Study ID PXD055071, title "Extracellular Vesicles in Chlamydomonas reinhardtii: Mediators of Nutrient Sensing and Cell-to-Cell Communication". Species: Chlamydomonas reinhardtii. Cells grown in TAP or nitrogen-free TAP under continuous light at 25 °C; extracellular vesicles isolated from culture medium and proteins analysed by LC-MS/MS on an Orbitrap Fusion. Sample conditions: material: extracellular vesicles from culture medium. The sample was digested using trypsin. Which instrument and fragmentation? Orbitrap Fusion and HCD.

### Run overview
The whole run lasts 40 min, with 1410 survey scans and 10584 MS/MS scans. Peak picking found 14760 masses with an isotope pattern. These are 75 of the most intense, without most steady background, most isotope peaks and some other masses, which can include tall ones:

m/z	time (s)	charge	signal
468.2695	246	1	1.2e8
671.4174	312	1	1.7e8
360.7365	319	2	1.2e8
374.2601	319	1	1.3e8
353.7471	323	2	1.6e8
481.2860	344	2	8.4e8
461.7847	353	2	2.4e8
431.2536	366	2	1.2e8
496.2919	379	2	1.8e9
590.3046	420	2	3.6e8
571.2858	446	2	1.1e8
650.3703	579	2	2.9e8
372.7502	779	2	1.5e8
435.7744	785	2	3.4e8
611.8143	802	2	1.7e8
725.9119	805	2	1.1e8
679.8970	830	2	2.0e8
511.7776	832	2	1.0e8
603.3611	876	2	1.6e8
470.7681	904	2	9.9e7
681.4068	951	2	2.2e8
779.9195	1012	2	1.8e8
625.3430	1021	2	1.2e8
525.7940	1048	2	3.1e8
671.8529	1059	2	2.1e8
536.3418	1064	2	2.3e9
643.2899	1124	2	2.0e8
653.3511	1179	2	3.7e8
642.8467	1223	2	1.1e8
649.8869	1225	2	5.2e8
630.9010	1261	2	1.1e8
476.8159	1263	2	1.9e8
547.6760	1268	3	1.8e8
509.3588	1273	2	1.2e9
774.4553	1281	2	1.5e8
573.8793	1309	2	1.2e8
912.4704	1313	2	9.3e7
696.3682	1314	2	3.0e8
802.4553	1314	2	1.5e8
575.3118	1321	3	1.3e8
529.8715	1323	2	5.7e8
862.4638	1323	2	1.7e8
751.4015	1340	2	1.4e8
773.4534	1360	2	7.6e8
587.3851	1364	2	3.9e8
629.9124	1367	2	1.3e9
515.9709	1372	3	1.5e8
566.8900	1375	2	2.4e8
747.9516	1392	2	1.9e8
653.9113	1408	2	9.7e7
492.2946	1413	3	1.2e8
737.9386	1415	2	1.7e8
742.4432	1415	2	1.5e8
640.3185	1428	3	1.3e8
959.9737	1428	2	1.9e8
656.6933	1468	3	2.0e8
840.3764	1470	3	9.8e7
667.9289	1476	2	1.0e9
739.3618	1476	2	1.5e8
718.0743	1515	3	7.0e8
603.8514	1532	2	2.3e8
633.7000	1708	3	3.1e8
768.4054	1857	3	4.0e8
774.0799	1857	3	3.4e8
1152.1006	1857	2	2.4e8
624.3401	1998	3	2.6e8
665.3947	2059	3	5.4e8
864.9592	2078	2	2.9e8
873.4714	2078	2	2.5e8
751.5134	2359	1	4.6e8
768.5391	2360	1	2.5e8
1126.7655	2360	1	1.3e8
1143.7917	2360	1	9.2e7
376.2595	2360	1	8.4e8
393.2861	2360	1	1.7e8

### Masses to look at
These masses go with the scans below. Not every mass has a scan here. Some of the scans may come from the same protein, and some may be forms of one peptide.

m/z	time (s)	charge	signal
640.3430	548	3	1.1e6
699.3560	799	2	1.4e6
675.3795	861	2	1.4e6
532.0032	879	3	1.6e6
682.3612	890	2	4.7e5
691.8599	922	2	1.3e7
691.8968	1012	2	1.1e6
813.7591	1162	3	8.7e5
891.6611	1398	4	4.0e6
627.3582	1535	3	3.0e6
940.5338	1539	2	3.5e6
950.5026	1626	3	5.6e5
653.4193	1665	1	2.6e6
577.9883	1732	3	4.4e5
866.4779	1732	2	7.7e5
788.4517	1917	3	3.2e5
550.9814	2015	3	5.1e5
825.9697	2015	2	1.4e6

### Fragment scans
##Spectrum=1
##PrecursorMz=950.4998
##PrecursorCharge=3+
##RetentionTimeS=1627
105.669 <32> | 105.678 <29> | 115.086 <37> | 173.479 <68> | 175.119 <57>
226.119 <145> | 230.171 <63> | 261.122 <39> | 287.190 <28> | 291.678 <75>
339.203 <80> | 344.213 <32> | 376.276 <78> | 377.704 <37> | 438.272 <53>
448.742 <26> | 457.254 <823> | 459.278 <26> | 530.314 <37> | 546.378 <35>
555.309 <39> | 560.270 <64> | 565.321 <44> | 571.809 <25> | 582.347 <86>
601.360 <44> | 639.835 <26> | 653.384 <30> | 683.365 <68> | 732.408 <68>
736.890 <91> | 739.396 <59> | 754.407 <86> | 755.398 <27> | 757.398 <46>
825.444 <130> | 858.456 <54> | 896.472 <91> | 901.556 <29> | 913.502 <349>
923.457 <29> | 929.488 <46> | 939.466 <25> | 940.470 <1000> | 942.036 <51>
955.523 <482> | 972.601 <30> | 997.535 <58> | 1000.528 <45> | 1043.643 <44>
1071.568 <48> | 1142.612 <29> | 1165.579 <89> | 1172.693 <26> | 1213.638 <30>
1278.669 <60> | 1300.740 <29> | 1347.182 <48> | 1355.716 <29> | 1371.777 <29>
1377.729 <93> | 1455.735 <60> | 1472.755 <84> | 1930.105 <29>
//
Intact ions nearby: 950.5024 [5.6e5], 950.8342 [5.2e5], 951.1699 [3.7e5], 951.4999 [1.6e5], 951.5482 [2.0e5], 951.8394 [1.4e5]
Labelled peaks: [(175.119, "y1"), (226.119, "int(PQ)"), (230.171, "intact tag"), (261.122, "int(PY)"), (287.190, "b1"), (291.678, "y5^2+"), (339.203, "int(PQL)"), (344.213, "b2"), (438.272, "int(PQLV)"), (448.742, "y8-NH3^2+"), (457.254, "y8^2+"), (555.309, "b4"), (560.270, "int(PLAYD)"), (565.321, "y5-NH3"), (582.347, "y5"), (653.384, "y6"), (683.365, "b5"), (736.890, "y13^2+"), (754.407, "b6"), (825.444, "b7"), (896.472, "y8-NH3"), (913.502, "y8"), (940.470, "b8"), (955.523, "y17^2+"), (1165.579, "b10"), (1278.669, "b11"), (1377.729, "b12"), (1455.735, "y13-NH3"), (1472.755, "y13")]
Leading candidate: [TMT6plex]-GGPNQAADPQLVPLAYDPYAPPGRR, 99%

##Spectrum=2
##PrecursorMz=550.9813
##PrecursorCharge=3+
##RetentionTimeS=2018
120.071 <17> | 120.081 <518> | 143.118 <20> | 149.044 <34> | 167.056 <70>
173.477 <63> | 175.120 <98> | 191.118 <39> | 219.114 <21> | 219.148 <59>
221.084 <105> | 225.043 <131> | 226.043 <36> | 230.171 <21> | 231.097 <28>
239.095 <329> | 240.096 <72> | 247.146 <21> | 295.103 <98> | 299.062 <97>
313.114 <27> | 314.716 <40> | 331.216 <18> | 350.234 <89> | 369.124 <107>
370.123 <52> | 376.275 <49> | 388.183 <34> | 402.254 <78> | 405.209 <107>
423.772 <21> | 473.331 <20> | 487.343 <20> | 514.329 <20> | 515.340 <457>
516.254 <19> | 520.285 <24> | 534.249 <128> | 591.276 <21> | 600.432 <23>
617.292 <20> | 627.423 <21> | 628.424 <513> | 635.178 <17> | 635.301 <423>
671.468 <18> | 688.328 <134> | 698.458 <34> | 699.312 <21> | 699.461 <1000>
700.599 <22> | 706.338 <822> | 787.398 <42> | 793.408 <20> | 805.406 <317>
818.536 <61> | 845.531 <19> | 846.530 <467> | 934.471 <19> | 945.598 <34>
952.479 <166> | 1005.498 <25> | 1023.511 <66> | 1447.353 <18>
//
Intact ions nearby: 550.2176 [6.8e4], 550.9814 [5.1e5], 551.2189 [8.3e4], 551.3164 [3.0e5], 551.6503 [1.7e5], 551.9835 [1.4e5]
Labelled peaks: [(120.081, "Imm-F"), (175.120, "y1"), (191.118, "int(AF-CO)"), (219.114, "int(AF)"), (219.148, "int(FV-CO)"), (230.171, "intact tag"), (231.097, "int(TE)"), (247.146, "int(FV)"), (331.216, "b1"), (388.183, "y3-NH3"), (402.254, "b2"), (405.209, "y3"), (487.343, "a3"), (515.340, "b3"), (534.249, "y4"), (600.432, "a4"), (617.292, "y5-H2O"), (628.424, "b4"), (635.301, "y5"), (671.468, "a5"), (688.328, "y6-H2O"), (699.461, "b5"), (706.338, "y6"), (787.398, "y7-H2O"), (805.406, "y7"), (818.536, "a6"), (846.530, "b6"), (934.471, "y8-H2O"), (945.598, "b7"), (952.479, "y8"), (1005.498, "y9-H2O"), (1023.511, "y9")]
Leading candidate: [TMT6plex]-TALIAFVATETER, 99%

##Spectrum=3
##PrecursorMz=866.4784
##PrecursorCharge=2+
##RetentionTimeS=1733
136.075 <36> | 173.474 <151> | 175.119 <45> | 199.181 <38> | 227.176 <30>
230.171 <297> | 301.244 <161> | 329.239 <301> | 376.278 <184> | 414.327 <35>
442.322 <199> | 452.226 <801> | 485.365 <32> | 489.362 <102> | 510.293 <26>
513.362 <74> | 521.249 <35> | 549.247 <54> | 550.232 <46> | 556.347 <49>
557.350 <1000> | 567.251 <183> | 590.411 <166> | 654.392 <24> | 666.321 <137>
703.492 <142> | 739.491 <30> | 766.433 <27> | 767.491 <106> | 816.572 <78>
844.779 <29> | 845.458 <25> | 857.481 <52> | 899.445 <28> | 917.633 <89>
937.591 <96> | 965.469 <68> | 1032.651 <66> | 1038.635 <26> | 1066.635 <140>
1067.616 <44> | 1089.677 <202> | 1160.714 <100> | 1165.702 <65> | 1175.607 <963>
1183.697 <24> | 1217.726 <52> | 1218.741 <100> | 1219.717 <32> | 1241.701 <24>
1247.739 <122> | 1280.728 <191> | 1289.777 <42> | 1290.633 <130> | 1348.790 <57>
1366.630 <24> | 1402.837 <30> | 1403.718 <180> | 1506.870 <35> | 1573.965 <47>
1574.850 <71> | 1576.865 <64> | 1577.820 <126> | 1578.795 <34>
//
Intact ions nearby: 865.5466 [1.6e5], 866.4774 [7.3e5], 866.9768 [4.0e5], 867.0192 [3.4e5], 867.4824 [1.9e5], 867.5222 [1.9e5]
Labelled peaks: [(136.075, "Imm-Y"), (175.119, "y1"), (230.171, "intact tag"), (301.244, "a1"), (329.239, "b1"), (414.327, "a2"), (442.322, "b2"), (452.226, "y4"), (510.293, "int(PIVAE)"), (557.350, "b3"), (567.251, "y5"), (666.321, "y6"), (739.491, "a5"), (767.491, "b5"), (937.591, "b7"), (965.469, "y9"), (1038.635, "a8"), (1066.635, "b8"), (1165.702, "b9"), (1175.607, "y11"), (1280.728, "b10"), (1290.633, "y12"), (1403.718, "y13")]
Leading candidate: [TMT6plex]-VLDPIVAEVN[Deamidated]GGYR, 99%

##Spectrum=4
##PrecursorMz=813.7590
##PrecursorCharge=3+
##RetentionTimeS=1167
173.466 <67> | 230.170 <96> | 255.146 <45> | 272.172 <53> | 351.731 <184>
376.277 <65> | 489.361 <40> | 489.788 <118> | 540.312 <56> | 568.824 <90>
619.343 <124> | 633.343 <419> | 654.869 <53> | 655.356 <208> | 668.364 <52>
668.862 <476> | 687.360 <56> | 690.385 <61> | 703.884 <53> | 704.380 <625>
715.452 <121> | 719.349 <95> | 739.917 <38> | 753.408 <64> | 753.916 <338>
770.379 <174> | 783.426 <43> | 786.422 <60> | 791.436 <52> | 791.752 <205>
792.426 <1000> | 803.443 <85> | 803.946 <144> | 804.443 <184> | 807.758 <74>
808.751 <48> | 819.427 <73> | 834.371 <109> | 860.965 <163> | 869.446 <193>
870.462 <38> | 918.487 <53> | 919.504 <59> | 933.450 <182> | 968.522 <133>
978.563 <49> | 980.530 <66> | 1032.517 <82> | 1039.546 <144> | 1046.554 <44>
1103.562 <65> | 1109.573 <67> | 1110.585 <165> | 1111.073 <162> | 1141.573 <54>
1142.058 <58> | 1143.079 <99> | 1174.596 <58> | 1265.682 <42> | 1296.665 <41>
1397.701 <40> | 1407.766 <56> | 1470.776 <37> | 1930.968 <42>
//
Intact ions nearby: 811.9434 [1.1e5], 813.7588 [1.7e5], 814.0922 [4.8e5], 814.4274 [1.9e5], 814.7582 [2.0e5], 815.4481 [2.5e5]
Labelled peaks: [(230.170, "intact tag"), (255.146, "y2-NH3"), (272.172, "y2"), (351.731, "b2^2+"), (489.788, "b4^2+"), (540.312, "b5^2+"), (568.824, "b6^2+"), (633.343, "b7^2+"), (655.356, "y7-CH4SO"), (668.862, "b8^2+"), (704.380, "b9^2+"), (719.349, "y7"), (753.916, "b10^2+"), (770.379, "y8-CH4SO"), (792.426, "precursor-CH4SO^3+"), (803.443, "b11^2+"), (803.946, "b11^2+ isotope"), (804.443, "b11^2+ 2nd isotope"), (807.758, "precursor-H2O^3+"), (834.371, "y8"), (860.965, "b12^2+"), (869.446, "y9-CH4SO"), (933.450, "y9"), (968.522, "y10-CH4SO"), (978.563, "b4"), (1032.517, "y10"), (1103.562, "y11"), (1110.585, "y12-CH4SO"), (1174.596, "y12"), (1265.682, "b7"), (1296.665, "y14-CH4SO"), (1397.701, "y15-CH4SO"), (1407.766, "b9")]
Leading candidate: [TMT6plex]-K[TMT6plex]DFETGEAAVVDTGM[Oxidation]AAPR, 99%

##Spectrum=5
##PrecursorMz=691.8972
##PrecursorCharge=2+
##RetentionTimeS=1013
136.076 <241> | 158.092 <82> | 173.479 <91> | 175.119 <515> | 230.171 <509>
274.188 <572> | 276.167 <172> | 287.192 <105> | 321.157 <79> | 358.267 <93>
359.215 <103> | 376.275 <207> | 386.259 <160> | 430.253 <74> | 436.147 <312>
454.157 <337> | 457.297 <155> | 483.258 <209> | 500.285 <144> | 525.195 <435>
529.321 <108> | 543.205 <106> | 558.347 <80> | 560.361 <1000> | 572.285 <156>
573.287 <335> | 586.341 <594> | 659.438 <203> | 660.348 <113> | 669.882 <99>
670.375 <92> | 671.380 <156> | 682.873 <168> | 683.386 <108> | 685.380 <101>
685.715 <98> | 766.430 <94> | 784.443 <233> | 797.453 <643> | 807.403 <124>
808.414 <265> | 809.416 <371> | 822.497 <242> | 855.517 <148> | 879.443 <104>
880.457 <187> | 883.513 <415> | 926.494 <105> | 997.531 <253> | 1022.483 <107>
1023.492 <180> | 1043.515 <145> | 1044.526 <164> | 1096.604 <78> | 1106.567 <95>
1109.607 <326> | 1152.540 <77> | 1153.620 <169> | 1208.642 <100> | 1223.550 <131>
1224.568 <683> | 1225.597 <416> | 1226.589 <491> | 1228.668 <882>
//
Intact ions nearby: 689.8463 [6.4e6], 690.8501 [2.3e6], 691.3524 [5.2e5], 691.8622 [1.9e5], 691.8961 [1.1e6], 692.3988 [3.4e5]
Labelled peaks: [(158.092, "y1-NH3"), (175.119, "y1"), (230.171, "intact tag"), (274.188, "y2"), (287.192, "b1"), (358.267, "a2"), (386.259, "b2"), (457.297, "b3"), (483.258, "y4-NH3"), (500.285, "y4"), (558.347, "a4"), (586.341, "b4"), (683.386, "b5"), (766.430, "b6-H2O"), (784.443, "b6"), (797.453, "y7"), (855.517, "a7"), (883.513, "b7"), (926.494, "y8"), (997.531, "y9"), (1096.604, "y10"), (1109.607, "b9")]
Leading candidate: [TMT6plex]-GVAEPTVPEVR, 99%

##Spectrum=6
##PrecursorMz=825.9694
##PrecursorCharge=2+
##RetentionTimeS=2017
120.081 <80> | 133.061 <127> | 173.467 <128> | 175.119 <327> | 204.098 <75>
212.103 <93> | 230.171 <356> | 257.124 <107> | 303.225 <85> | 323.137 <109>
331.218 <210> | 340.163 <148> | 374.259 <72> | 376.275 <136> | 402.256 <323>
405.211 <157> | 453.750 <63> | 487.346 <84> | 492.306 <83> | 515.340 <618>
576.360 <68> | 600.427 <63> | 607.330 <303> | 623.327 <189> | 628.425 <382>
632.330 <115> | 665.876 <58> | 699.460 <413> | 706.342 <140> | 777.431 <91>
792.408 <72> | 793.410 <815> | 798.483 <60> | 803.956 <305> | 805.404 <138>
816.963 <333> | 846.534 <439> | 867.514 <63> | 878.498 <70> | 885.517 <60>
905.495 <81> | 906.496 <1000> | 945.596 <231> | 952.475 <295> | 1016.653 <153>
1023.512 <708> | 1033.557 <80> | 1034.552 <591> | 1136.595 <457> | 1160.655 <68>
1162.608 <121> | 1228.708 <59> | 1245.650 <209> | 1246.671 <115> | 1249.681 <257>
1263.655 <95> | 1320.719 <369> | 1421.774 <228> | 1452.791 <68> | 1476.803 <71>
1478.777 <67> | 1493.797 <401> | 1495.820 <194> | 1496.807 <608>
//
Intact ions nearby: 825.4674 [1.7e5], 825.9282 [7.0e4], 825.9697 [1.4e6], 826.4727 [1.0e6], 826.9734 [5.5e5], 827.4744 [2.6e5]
Same neutral mass as scan 2, in a different charge state and at about the same time. Recurring here: scan 2's b6, b7, y1, y3, y6, y7, y8 and y9.
Labelled peaks: [(120.081, "Imm-F"), (175.119, "y1"), (230.171, "intact tag"), (303.225, "a1"), (331.218, "b1"), (374.259, "a2"), (402.256, "b2"), (405.211, "y3"), (487.346, "a3"), (515.340, "b3"), (600.427, "a4"), (628.425, "b4"), (699.460, "b5"), (706.342, "y6"), (805.404, "y7"), (816.963, "precursor-H2O^2+"), (846.534, "b6"), (945.596, "b7"), (952.475, "y8"), (1023.512, "y9"), (1136.595, "y10"), (1228.708, "b10-H2O"), (1249.681, "y11"), (1320.719, "y12"), (1476.803, "b12")]
Leading candidate: [TMT6plex]-TALIAFVATETER, 99%

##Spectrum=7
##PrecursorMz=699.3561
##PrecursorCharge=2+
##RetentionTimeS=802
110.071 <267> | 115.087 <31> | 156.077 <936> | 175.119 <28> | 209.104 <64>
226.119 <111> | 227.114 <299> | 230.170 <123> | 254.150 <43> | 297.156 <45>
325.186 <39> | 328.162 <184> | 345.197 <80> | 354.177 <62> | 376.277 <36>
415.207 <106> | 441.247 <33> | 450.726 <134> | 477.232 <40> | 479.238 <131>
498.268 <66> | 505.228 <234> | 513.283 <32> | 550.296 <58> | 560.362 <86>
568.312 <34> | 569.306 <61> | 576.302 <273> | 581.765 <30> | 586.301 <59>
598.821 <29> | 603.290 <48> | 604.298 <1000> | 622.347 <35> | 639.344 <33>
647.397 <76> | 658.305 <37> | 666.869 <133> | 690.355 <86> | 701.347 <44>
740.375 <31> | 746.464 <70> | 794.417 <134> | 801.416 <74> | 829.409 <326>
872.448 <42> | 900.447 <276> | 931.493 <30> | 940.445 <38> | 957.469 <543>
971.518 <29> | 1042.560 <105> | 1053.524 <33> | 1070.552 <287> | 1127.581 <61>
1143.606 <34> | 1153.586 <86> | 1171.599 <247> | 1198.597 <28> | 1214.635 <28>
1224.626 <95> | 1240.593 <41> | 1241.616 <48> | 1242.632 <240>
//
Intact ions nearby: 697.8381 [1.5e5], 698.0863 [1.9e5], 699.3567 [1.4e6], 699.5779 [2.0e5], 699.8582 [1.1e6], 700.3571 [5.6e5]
Labelled peaks: [(110.071, "Imm-H"), (156.077, "y1"), (209.104, "y2-H2O"), (226.119, "int(PQ)"), (227.114, "y2"), (230.170, "intact tag"), (297.156, "int(PQA)"), (325.186, "int(VPQ)"), (328.162, "y3"), (345.197, "b1"), (354.177, "int(PQAG)"), (441.247, "y4"), (477.232, "a2"), (498.268, "y5"), (505.228, "b2"), (568.312, "int(PQAGLT)"), (569.306, "y6"), (576.302, "a3"), (604.298, "b3"), (690.355, "precursor-H2O^2+"), (701.347, "b4"), (794.417, "y8"), (801.416, "a5"), (829.409, "b5"), (872.448, "a6"), (900.447, "b6"), (940.445, "b7-NH3"), (957.469, "b7"), (1042.560, "a8"), (1053.524, "y10"), (1070.552, "b8"), (1143.606, "a9"), (1153.586, "b9-H2O"), (1171.599, "b9"), (1214.635, "a10"), (1224.626, "b10-H2O"), (1242.632, "b10")]
Leading candidate: [TMT6plex]-DC[Carbamidomethyl]VPQAGLTAH, 99%

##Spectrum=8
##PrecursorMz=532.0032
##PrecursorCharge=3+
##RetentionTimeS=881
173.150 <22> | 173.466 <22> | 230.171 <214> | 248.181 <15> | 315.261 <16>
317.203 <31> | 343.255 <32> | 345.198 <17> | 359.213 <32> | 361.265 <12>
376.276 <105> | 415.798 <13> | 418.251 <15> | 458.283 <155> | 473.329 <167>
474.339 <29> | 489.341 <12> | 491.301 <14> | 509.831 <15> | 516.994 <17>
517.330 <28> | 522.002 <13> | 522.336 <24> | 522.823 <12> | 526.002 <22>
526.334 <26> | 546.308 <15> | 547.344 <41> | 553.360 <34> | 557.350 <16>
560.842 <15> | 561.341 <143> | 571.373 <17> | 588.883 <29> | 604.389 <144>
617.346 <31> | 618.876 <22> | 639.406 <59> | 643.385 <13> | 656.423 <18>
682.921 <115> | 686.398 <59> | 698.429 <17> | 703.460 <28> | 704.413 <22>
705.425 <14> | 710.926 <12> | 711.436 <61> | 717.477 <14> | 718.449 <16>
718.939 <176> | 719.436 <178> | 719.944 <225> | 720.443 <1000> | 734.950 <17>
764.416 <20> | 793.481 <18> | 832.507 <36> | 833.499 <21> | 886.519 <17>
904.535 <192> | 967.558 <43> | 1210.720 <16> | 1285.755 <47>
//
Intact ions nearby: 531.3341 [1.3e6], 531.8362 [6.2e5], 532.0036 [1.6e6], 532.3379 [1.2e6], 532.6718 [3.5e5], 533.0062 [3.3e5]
Labelled peaks: [(230.171, "intact tag"), (317.203, "b1"), (376.276, "y1"), (415.798, "y3^2+"), (418.251, "b2"), (473.329, "y2"), (526.002, "precursor-H2O^3+"), (526.334, "precursor-NH3^3+"), (546.308, "b4"), (553.360, "y6^2+"), (561.341, "b7^2+"), (588.883, "y7^2+"), (617.346, "b5"), (639.406, "y8^2+"), (764.416, "b6")]
Leading candidate: [TMT6plex]-STAGAFK[TMT6plex]PK[TMT6plex], 99%

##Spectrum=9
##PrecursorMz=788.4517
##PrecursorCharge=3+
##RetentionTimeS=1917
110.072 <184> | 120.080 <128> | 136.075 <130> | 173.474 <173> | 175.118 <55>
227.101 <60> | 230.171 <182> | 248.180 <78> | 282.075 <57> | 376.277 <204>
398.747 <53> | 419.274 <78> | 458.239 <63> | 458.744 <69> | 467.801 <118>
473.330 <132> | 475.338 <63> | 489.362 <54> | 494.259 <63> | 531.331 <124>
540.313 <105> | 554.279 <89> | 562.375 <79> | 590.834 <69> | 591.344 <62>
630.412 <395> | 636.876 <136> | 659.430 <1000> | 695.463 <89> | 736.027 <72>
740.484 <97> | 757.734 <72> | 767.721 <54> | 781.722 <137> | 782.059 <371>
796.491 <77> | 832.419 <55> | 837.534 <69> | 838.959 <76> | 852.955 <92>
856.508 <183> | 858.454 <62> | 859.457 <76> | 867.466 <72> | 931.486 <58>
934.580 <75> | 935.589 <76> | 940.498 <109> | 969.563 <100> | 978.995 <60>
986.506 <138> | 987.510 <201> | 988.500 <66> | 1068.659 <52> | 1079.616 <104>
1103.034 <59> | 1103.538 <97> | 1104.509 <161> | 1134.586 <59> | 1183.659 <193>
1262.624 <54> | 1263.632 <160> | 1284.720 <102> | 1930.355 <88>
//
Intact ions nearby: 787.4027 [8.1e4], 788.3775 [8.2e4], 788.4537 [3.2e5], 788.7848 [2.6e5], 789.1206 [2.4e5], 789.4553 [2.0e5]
Labelled peaks: [(110.072, "Imm-H"), (227.101, "int(PE)"), (230.171, "intact tag"), (376.277, "y1"), (398.747, "y5^2+"), (475.338, "y2"), (531.331, "b3"), (540.313, "y7^2+"), (554.279, "int(PELVD)"), (562.375, "y3"), (590.834, "y8^2+"), (630.412, "b4"), (659.430, "y4"), (796.491, "y5"), (852.955, "b13^2+"), (856.508, "b6"), (858.454, "y13-H2O^2+"), (867.466, "y13^2+"), (969.563, "b7"), (1068.659, "b8"), (1079.616, "y7"), (1183.659, "b9"), (1284.720, "b10")]
Leading candidate: [TMT6plex]-STIVPELVDTPWHPSVK[TMT6plex], 99%

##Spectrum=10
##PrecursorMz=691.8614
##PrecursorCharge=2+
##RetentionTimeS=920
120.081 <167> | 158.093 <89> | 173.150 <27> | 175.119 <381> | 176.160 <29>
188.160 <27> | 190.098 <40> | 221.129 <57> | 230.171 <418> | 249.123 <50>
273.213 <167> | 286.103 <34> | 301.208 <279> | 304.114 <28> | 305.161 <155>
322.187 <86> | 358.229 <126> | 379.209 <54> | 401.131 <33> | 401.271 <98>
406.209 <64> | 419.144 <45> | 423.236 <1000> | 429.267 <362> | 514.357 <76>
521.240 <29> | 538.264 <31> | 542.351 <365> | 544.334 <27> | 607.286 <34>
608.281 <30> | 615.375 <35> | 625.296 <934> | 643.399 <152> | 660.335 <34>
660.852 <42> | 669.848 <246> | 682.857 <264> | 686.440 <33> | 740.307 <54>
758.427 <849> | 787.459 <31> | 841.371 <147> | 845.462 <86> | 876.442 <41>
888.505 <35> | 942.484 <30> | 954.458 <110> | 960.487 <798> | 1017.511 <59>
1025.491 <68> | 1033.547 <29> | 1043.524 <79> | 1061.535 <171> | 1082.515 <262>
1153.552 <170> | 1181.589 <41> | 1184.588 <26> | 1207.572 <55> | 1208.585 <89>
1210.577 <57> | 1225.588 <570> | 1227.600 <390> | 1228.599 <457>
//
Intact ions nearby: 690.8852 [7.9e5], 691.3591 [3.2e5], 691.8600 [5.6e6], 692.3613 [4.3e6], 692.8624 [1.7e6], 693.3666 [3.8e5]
Labelled peaks: [(120.081, "Imm-F"), (158.093, "y1-NH3"), (175.119, "y1"), (221.129, "int(TF-CO)"), (230.171, "intact tag"), (249.123, "int(TF)"), (273.213, "a1"), (286.103, "int(TDS-H2O)"), (301.208, "b1"), (304.114, "int(TDS)"), (305.161, "y2-NH3"), (322.187, "y2"), (358.229, "b2"), (401.271, "a3"), (406.209, "y3-NH3"), (419.144, "int(TDSD)"), (423.236, "y3"), (429.267, "b3"), (514.357, "a4"), (521.240, "y4-NH3"), (538.264, "y4"), (542.351, "b4"), (607.286, "y5-H2O"), (625.296, "y5"), (643.399, "b5"), (682.857, "precursor-H2O^2+"), (758.427, "b6"), (841.371, "y7"), (845.462, "b7"), (942.484, "b8-H2O"), (954.458, "y8"), (960.487, "b8"), (1025.491, "y9"), (1043.524, "b9-H2O"), (1061.535, "b9"), (1082.515, "y10")]
Leading candidate: [TMT6plex]-AGAITDSDTFR, 99%

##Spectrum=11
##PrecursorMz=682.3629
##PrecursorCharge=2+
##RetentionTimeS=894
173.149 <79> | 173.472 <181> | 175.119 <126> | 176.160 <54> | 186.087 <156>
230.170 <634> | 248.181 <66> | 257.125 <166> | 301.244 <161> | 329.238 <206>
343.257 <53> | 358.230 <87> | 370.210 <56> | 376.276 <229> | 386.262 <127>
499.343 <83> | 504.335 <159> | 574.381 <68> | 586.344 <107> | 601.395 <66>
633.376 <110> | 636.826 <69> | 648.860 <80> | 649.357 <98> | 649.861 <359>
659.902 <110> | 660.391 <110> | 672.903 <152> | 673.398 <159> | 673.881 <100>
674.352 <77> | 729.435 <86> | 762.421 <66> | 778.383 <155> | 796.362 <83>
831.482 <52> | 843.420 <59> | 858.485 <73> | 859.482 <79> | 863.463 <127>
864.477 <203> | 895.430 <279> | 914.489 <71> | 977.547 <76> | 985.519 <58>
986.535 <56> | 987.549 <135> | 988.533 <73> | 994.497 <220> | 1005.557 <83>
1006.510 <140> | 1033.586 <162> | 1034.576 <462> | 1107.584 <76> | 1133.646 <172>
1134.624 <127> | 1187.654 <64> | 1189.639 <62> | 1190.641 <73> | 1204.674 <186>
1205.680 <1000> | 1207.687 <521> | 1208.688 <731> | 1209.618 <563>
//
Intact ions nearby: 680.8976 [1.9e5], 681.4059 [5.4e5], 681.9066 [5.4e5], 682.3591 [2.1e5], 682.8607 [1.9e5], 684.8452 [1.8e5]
Labelled peaks: [(175.119, "y1"), (230.170, "intact tag"), (358.230, "b1"), (586.344, "b3"), (778.383, "y7"), (914.489, "b6"), (985.519, "b7"), (1006.510, "y9")]
Leading candidate: [TMT6plex]-QLDEQAAGFR, 90%

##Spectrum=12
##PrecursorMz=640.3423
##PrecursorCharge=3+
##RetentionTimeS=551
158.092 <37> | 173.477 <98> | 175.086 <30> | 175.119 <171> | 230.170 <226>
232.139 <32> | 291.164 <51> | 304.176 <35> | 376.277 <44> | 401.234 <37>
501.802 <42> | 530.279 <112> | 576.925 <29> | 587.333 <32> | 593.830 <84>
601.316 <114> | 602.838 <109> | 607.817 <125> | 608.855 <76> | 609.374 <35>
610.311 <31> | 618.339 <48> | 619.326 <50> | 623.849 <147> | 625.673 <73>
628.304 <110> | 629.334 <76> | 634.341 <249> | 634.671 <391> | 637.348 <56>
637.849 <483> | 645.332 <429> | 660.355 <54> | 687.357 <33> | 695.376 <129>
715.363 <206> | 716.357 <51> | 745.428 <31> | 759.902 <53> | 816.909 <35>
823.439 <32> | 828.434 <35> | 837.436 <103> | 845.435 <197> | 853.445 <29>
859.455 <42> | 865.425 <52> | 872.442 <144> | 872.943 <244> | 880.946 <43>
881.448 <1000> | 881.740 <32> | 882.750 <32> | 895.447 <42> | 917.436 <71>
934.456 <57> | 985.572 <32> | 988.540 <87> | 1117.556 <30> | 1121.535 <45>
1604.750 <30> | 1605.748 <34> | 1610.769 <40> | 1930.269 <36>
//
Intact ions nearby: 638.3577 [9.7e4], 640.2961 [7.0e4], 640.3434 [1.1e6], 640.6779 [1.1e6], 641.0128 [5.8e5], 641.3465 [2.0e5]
Labelled peaks: [(158.092, "y1-NH3"), (175.119, "y1"), (230.170, "intact tag"), (401.234, "b2"), (501.802, "y7^2+"), (530.279, "b3"), (593.830, "y8-H2O^2+"), (601.316, "b4"), (602.838, "y8^2+"), (628.304, "y6-NH3"), (629.334, "b7-NH3^2+"), (634.341, "precursor-H2O^3+"), (634.671, "precursor-NH3^3+"), (637.849, "b7^2+"), (645.332, "y6"), (695.376, "y10^2+"), (715.363, "b5"), (759.902, "y11^2+"), (816.909, "y12^2+"), (828.434, "b11-H2O^2+"), (837.436, "b11^2+"), (872.943, "b12^2+"), (917.436, "b6"), (985.572, "y7-NH3")]
Leading candidate: [TMT6plex]-GNEANW[Oxidation]K[TMT6plex]PTSNAR, 90%

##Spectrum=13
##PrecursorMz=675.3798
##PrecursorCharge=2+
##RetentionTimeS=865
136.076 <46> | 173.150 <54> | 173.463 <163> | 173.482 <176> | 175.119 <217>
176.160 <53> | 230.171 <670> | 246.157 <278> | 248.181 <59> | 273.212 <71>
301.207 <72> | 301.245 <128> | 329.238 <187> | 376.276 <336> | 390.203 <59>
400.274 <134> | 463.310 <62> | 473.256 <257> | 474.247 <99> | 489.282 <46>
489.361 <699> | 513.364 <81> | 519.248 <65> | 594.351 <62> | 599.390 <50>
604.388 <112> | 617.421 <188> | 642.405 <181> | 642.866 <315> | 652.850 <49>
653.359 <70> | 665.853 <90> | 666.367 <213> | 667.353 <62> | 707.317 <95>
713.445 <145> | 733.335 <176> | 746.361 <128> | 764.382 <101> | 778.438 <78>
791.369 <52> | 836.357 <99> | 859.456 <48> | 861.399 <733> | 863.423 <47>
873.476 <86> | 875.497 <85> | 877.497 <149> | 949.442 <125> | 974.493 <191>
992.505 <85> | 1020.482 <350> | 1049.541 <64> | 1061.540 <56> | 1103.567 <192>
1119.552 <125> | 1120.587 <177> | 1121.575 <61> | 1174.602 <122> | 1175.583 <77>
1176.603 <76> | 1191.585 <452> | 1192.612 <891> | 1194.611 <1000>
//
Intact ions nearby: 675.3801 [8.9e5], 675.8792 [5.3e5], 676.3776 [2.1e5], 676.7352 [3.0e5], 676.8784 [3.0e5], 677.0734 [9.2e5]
Labelled peaks: [(230.171, "intact tag"), (376.276, "y1"), (390.203, "b1"), (489.361, "y2"), (519.248, "b2"), (617.421, "y4"), (666.367, "precursor-H2O^2+"), (733.335, "b4"), (861.399, "b6"), (974.493, "b7")]
Leading candidate: [TMT6plex]-C[Carbamidomethyl]EVDGAIK[TMT6plex], 95%
Probable second peptide in the scan: [TMT6plex]-VALEAC[Carbamidomethyl]TQAR, 2+, precursor 674.37. Ions: y1 175.119, y2 246.157, b2 400.274, b3 513.364, b4 642.405, b5 713.445, b6 873.476

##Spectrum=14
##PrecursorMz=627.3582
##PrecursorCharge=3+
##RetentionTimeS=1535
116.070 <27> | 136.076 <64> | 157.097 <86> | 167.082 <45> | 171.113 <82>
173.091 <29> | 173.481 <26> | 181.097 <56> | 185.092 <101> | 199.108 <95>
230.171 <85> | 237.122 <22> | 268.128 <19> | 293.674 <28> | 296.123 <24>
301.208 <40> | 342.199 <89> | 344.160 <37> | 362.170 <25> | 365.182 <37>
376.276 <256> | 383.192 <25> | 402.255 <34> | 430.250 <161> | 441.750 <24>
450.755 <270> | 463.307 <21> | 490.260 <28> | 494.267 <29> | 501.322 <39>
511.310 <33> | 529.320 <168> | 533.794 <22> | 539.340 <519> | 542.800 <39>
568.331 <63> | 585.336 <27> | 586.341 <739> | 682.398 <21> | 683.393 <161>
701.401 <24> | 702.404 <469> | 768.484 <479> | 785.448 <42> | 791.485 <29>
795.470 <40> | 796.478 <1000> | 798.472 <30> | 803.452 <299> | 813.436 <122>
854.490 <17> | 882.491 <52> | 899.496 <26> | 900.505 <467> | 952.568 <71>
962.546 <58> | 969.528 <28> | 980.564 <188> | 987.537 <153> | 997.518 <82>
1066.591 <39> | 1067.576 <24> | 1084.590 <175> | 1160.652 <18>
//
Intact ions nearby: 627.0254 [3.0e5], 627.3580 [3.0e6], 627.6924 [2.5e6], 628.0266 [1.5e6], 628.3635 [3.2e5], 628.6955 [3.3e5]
Labelled peaks: [(136.076, "Imm-Y"), (157.097, "int(VG)"), (167.082, "int(PS-H2O)"), (171.113, "int(PT-CO)"), (181.097, "int(PT-H2O)"), (185.092, "int(PS)"), (199.108, "int(PT)"), (230.171, "intact tag"), (301.208, "b1"), (344.160, "int(PTY-H2O)"), (362.170, "int(PTY)"), (376.276, "y1"), (383.192, "int(EVGP)"), (402.255, "a2"), (430.250, "b2"), (441.750, "y5-H2O^2+"), (450.755, "y5^2+"), (494.267, "y6^2+"), (501.322, "a3"), (511.310, "b3-H2O"), (529.320, "b3"), (533.794, "y7-H2O^2+"), (539.340, "y2"), (542.800, "y7^2+"), (568.331, "b4-H2O"), (586.341, "b4"), (683.393, "b5"), (702.404, "y3"), (768.484, "a6"), (785.448, "y4-H2O"), (796.478, "b6"), (803.452, "y4"), (882.491, "y5-H2O"), (900.505, "y5"), (952.568, "a8"), (962.546, "b8-H2O"), (969.528, "y6-H2O"), (980.564, "b8"), (987.537, "y6"), (1084.590, "y7"), (1160.652, "b10-H2O")]
Leading candidate: [TMT6plex]-AEVGPLPSPTYYK[TMT6plex], 99%

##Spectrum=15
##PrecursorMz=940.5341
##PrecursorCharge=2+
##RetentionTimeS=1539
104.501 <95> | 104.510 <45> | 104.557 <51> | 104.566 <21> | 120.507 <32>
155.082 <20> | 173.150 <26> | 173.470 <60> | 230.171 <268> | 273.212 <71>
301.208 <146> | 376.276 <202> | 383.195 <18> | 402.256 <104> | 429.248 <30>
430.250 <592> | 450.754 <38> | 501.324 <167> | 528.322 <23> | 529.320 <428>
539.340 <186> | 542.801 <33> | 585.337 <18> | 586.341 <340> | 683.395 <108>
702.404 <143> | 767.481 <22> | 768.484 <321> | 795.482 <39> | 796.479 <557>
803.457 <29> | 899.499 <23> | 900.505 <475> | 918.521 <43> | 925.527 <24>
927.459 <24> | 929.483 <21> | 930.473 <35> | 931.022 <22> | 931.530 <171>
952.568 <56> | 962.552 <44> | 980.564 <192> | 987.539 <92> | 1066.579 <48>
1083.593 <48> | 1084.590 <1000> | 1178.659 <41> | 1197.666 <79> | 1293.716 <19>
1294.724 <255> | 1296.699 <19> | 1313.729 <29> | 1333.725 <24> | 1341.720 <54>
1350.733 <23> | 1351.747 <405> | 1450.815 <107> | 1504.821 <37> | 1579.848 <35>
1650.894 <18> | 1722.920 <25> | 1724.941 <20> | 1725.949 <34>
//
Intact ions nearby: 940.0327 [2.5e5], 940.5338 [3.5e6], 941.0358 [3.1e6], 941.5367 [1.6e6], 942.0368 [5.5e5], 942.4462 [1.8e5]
Same neutral mass as scan 14, at another charge and at about the same time. Recurring here: scan 14's y1, y2, y3, y4, y5, y6, y7 and y7^2+.
Labelled peaks: [(155.082, "int(GP)"), (230.171, "intact tag"), (273.212, "a1"), (301.208, "b1"), (376.276, "y1"), (383.195, "int(EVGP)"), (402.256, "a2"), (430.250, "b2"), (501.324, "a3"), (529.320, "b3"), (539.340, "y2"), (542.801, "y7^2+"), (586.341, "b4"), (683.395, "b5"), (702.404, "y3"), (768.484, "a6"), (796.479, "b6"), (803.457, "y4"), (900.505, "y5"), (931.530, "precursor-H2O^2+"), (952.568, "a8"), (962.552, "b8-H2O"), (980.564, "b8"), (987.539, "y6"), (1066.579, "y7-H2O"), (1084.590, "y7"), (1178.659, "b10"), (1197.666, "y8"), (1294.724, "y9"), (1313.729, "a11"), (1341.720, "b11"), (1351.747, "y10"), (1450.815, "y11"), (1579.848, "y12")]
Leading candidate: [TMT6plex]-AEVGPLPSPTYYK[TMT6plex], 99%

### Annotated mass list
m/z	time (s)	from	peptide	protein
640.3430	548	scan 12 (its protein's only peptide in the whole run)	[TMT6plex]-GNEANW[Oxidation]K[TMT6plex]PTSNAR	BAR domain-containing protein (A8IZS7) (rests on one peptide)
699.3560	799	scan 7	[TMT6plex]-DC[Carbamidomethyl]VPQAGLTAH	Amine oxidase (A0A2K3CZT6)
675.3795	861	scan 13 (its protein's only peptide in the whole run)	[TMT6plex]-C[Carbamidomethyl]EVDGAIK[TMT6plex]	Eukaryotic translation initiation factor 3 subunit 7 (A0A2K3DSI2) (rests on one peptide)
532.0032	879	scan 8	[TMT6plex]-STAGAFK[TMT6plex]PK[TMT6plex]	Uncharacterized protein (A0A2K3E4D4)
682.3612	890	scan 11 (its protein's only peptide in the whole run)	[TMT6plex]-QLDEQAAGFR	Uncharacterized protein (A0A2K3CNK3) (rests on one peptide)
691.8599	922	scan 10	[TMT6plex]-AGAITDSDTFR	FAS1 domain-containing protein (A0A2K3CSC7)
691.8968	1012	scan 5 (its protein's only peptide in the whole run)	[TMT6plex]-GVAEPTVPEVR	Photosystem II reaction center Psb28 protein (A8III5) (rests on one peptide)
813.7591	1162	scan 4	[TMT6plex]-K[TMT6plex]DFETGEAAVVDTGM[Oxidation]AAPR	Amine oxidase (A0A2K3CZT6)
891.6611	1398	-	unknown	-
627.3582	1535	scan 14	[TMT6plex]-AEVGPLPSPTYYK[TMT6plex]	Amine oxidase (A0A2K3CZT6)
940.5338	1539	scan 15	[TMT6plex]-AEVGPLPSPTYYK[TMT6plex]	Amine oxidase (A0A2K3CZT6)
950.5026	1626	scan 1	[TMT6plex]-GGPNQAADPQLVPLAYDPYAPPGRR	FAS1 domain-containing protein (A0A2K3CSC7)
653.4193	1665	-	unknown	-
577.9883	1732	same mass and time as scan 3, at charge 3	[TMT6plex]-VLDPIVAEVN[Deamidated]GGYR	Amine oxidase (A0A2K3CZT6)
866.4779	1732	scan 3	[TMT6plex]-VLDPIVAEVN[Deamidated]GGYR	Amine oxidase (A0A2K3CZT6)
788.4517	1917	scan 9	[TMT6plex]-STIVPELVDTPWHPSVK[TMT6plex]	Amine oxidase (A0A2K3CZT6)
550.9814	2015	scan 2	[TMT6plex]-TALIAFVATETER	Uncharacterized protein (A0A2K3E4D4)
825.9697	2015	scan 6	[TMT6plex]-TALIAFVATETER	Uncharacterized protein (A0A2K3E4D4)

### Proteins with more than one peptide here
- Scans 1 and 10: 2 peptides of FAS1 domain-containing protein (CHLRE_16g693950v5, A0A2K3CSC7). These scans cover residues 553-563 and 688-712 of its 927 residues.
- Scans 2, 6 and 8: 2 peptides of Uncharacterized protein (CHLRE_02g142206v5, A0A2K3E4D4). These scans cover residues 76-84 and 173-185 of its 302 residues.
- Scans 3, 4, 7, 9, 14 and 15: 5 peptides of Amine oxidase (CHLRE_13g572750v5, A0A2K3CZT6). These scans cover residues 157-169, 205-218, 637-653 and 824-853 of its 869 residues.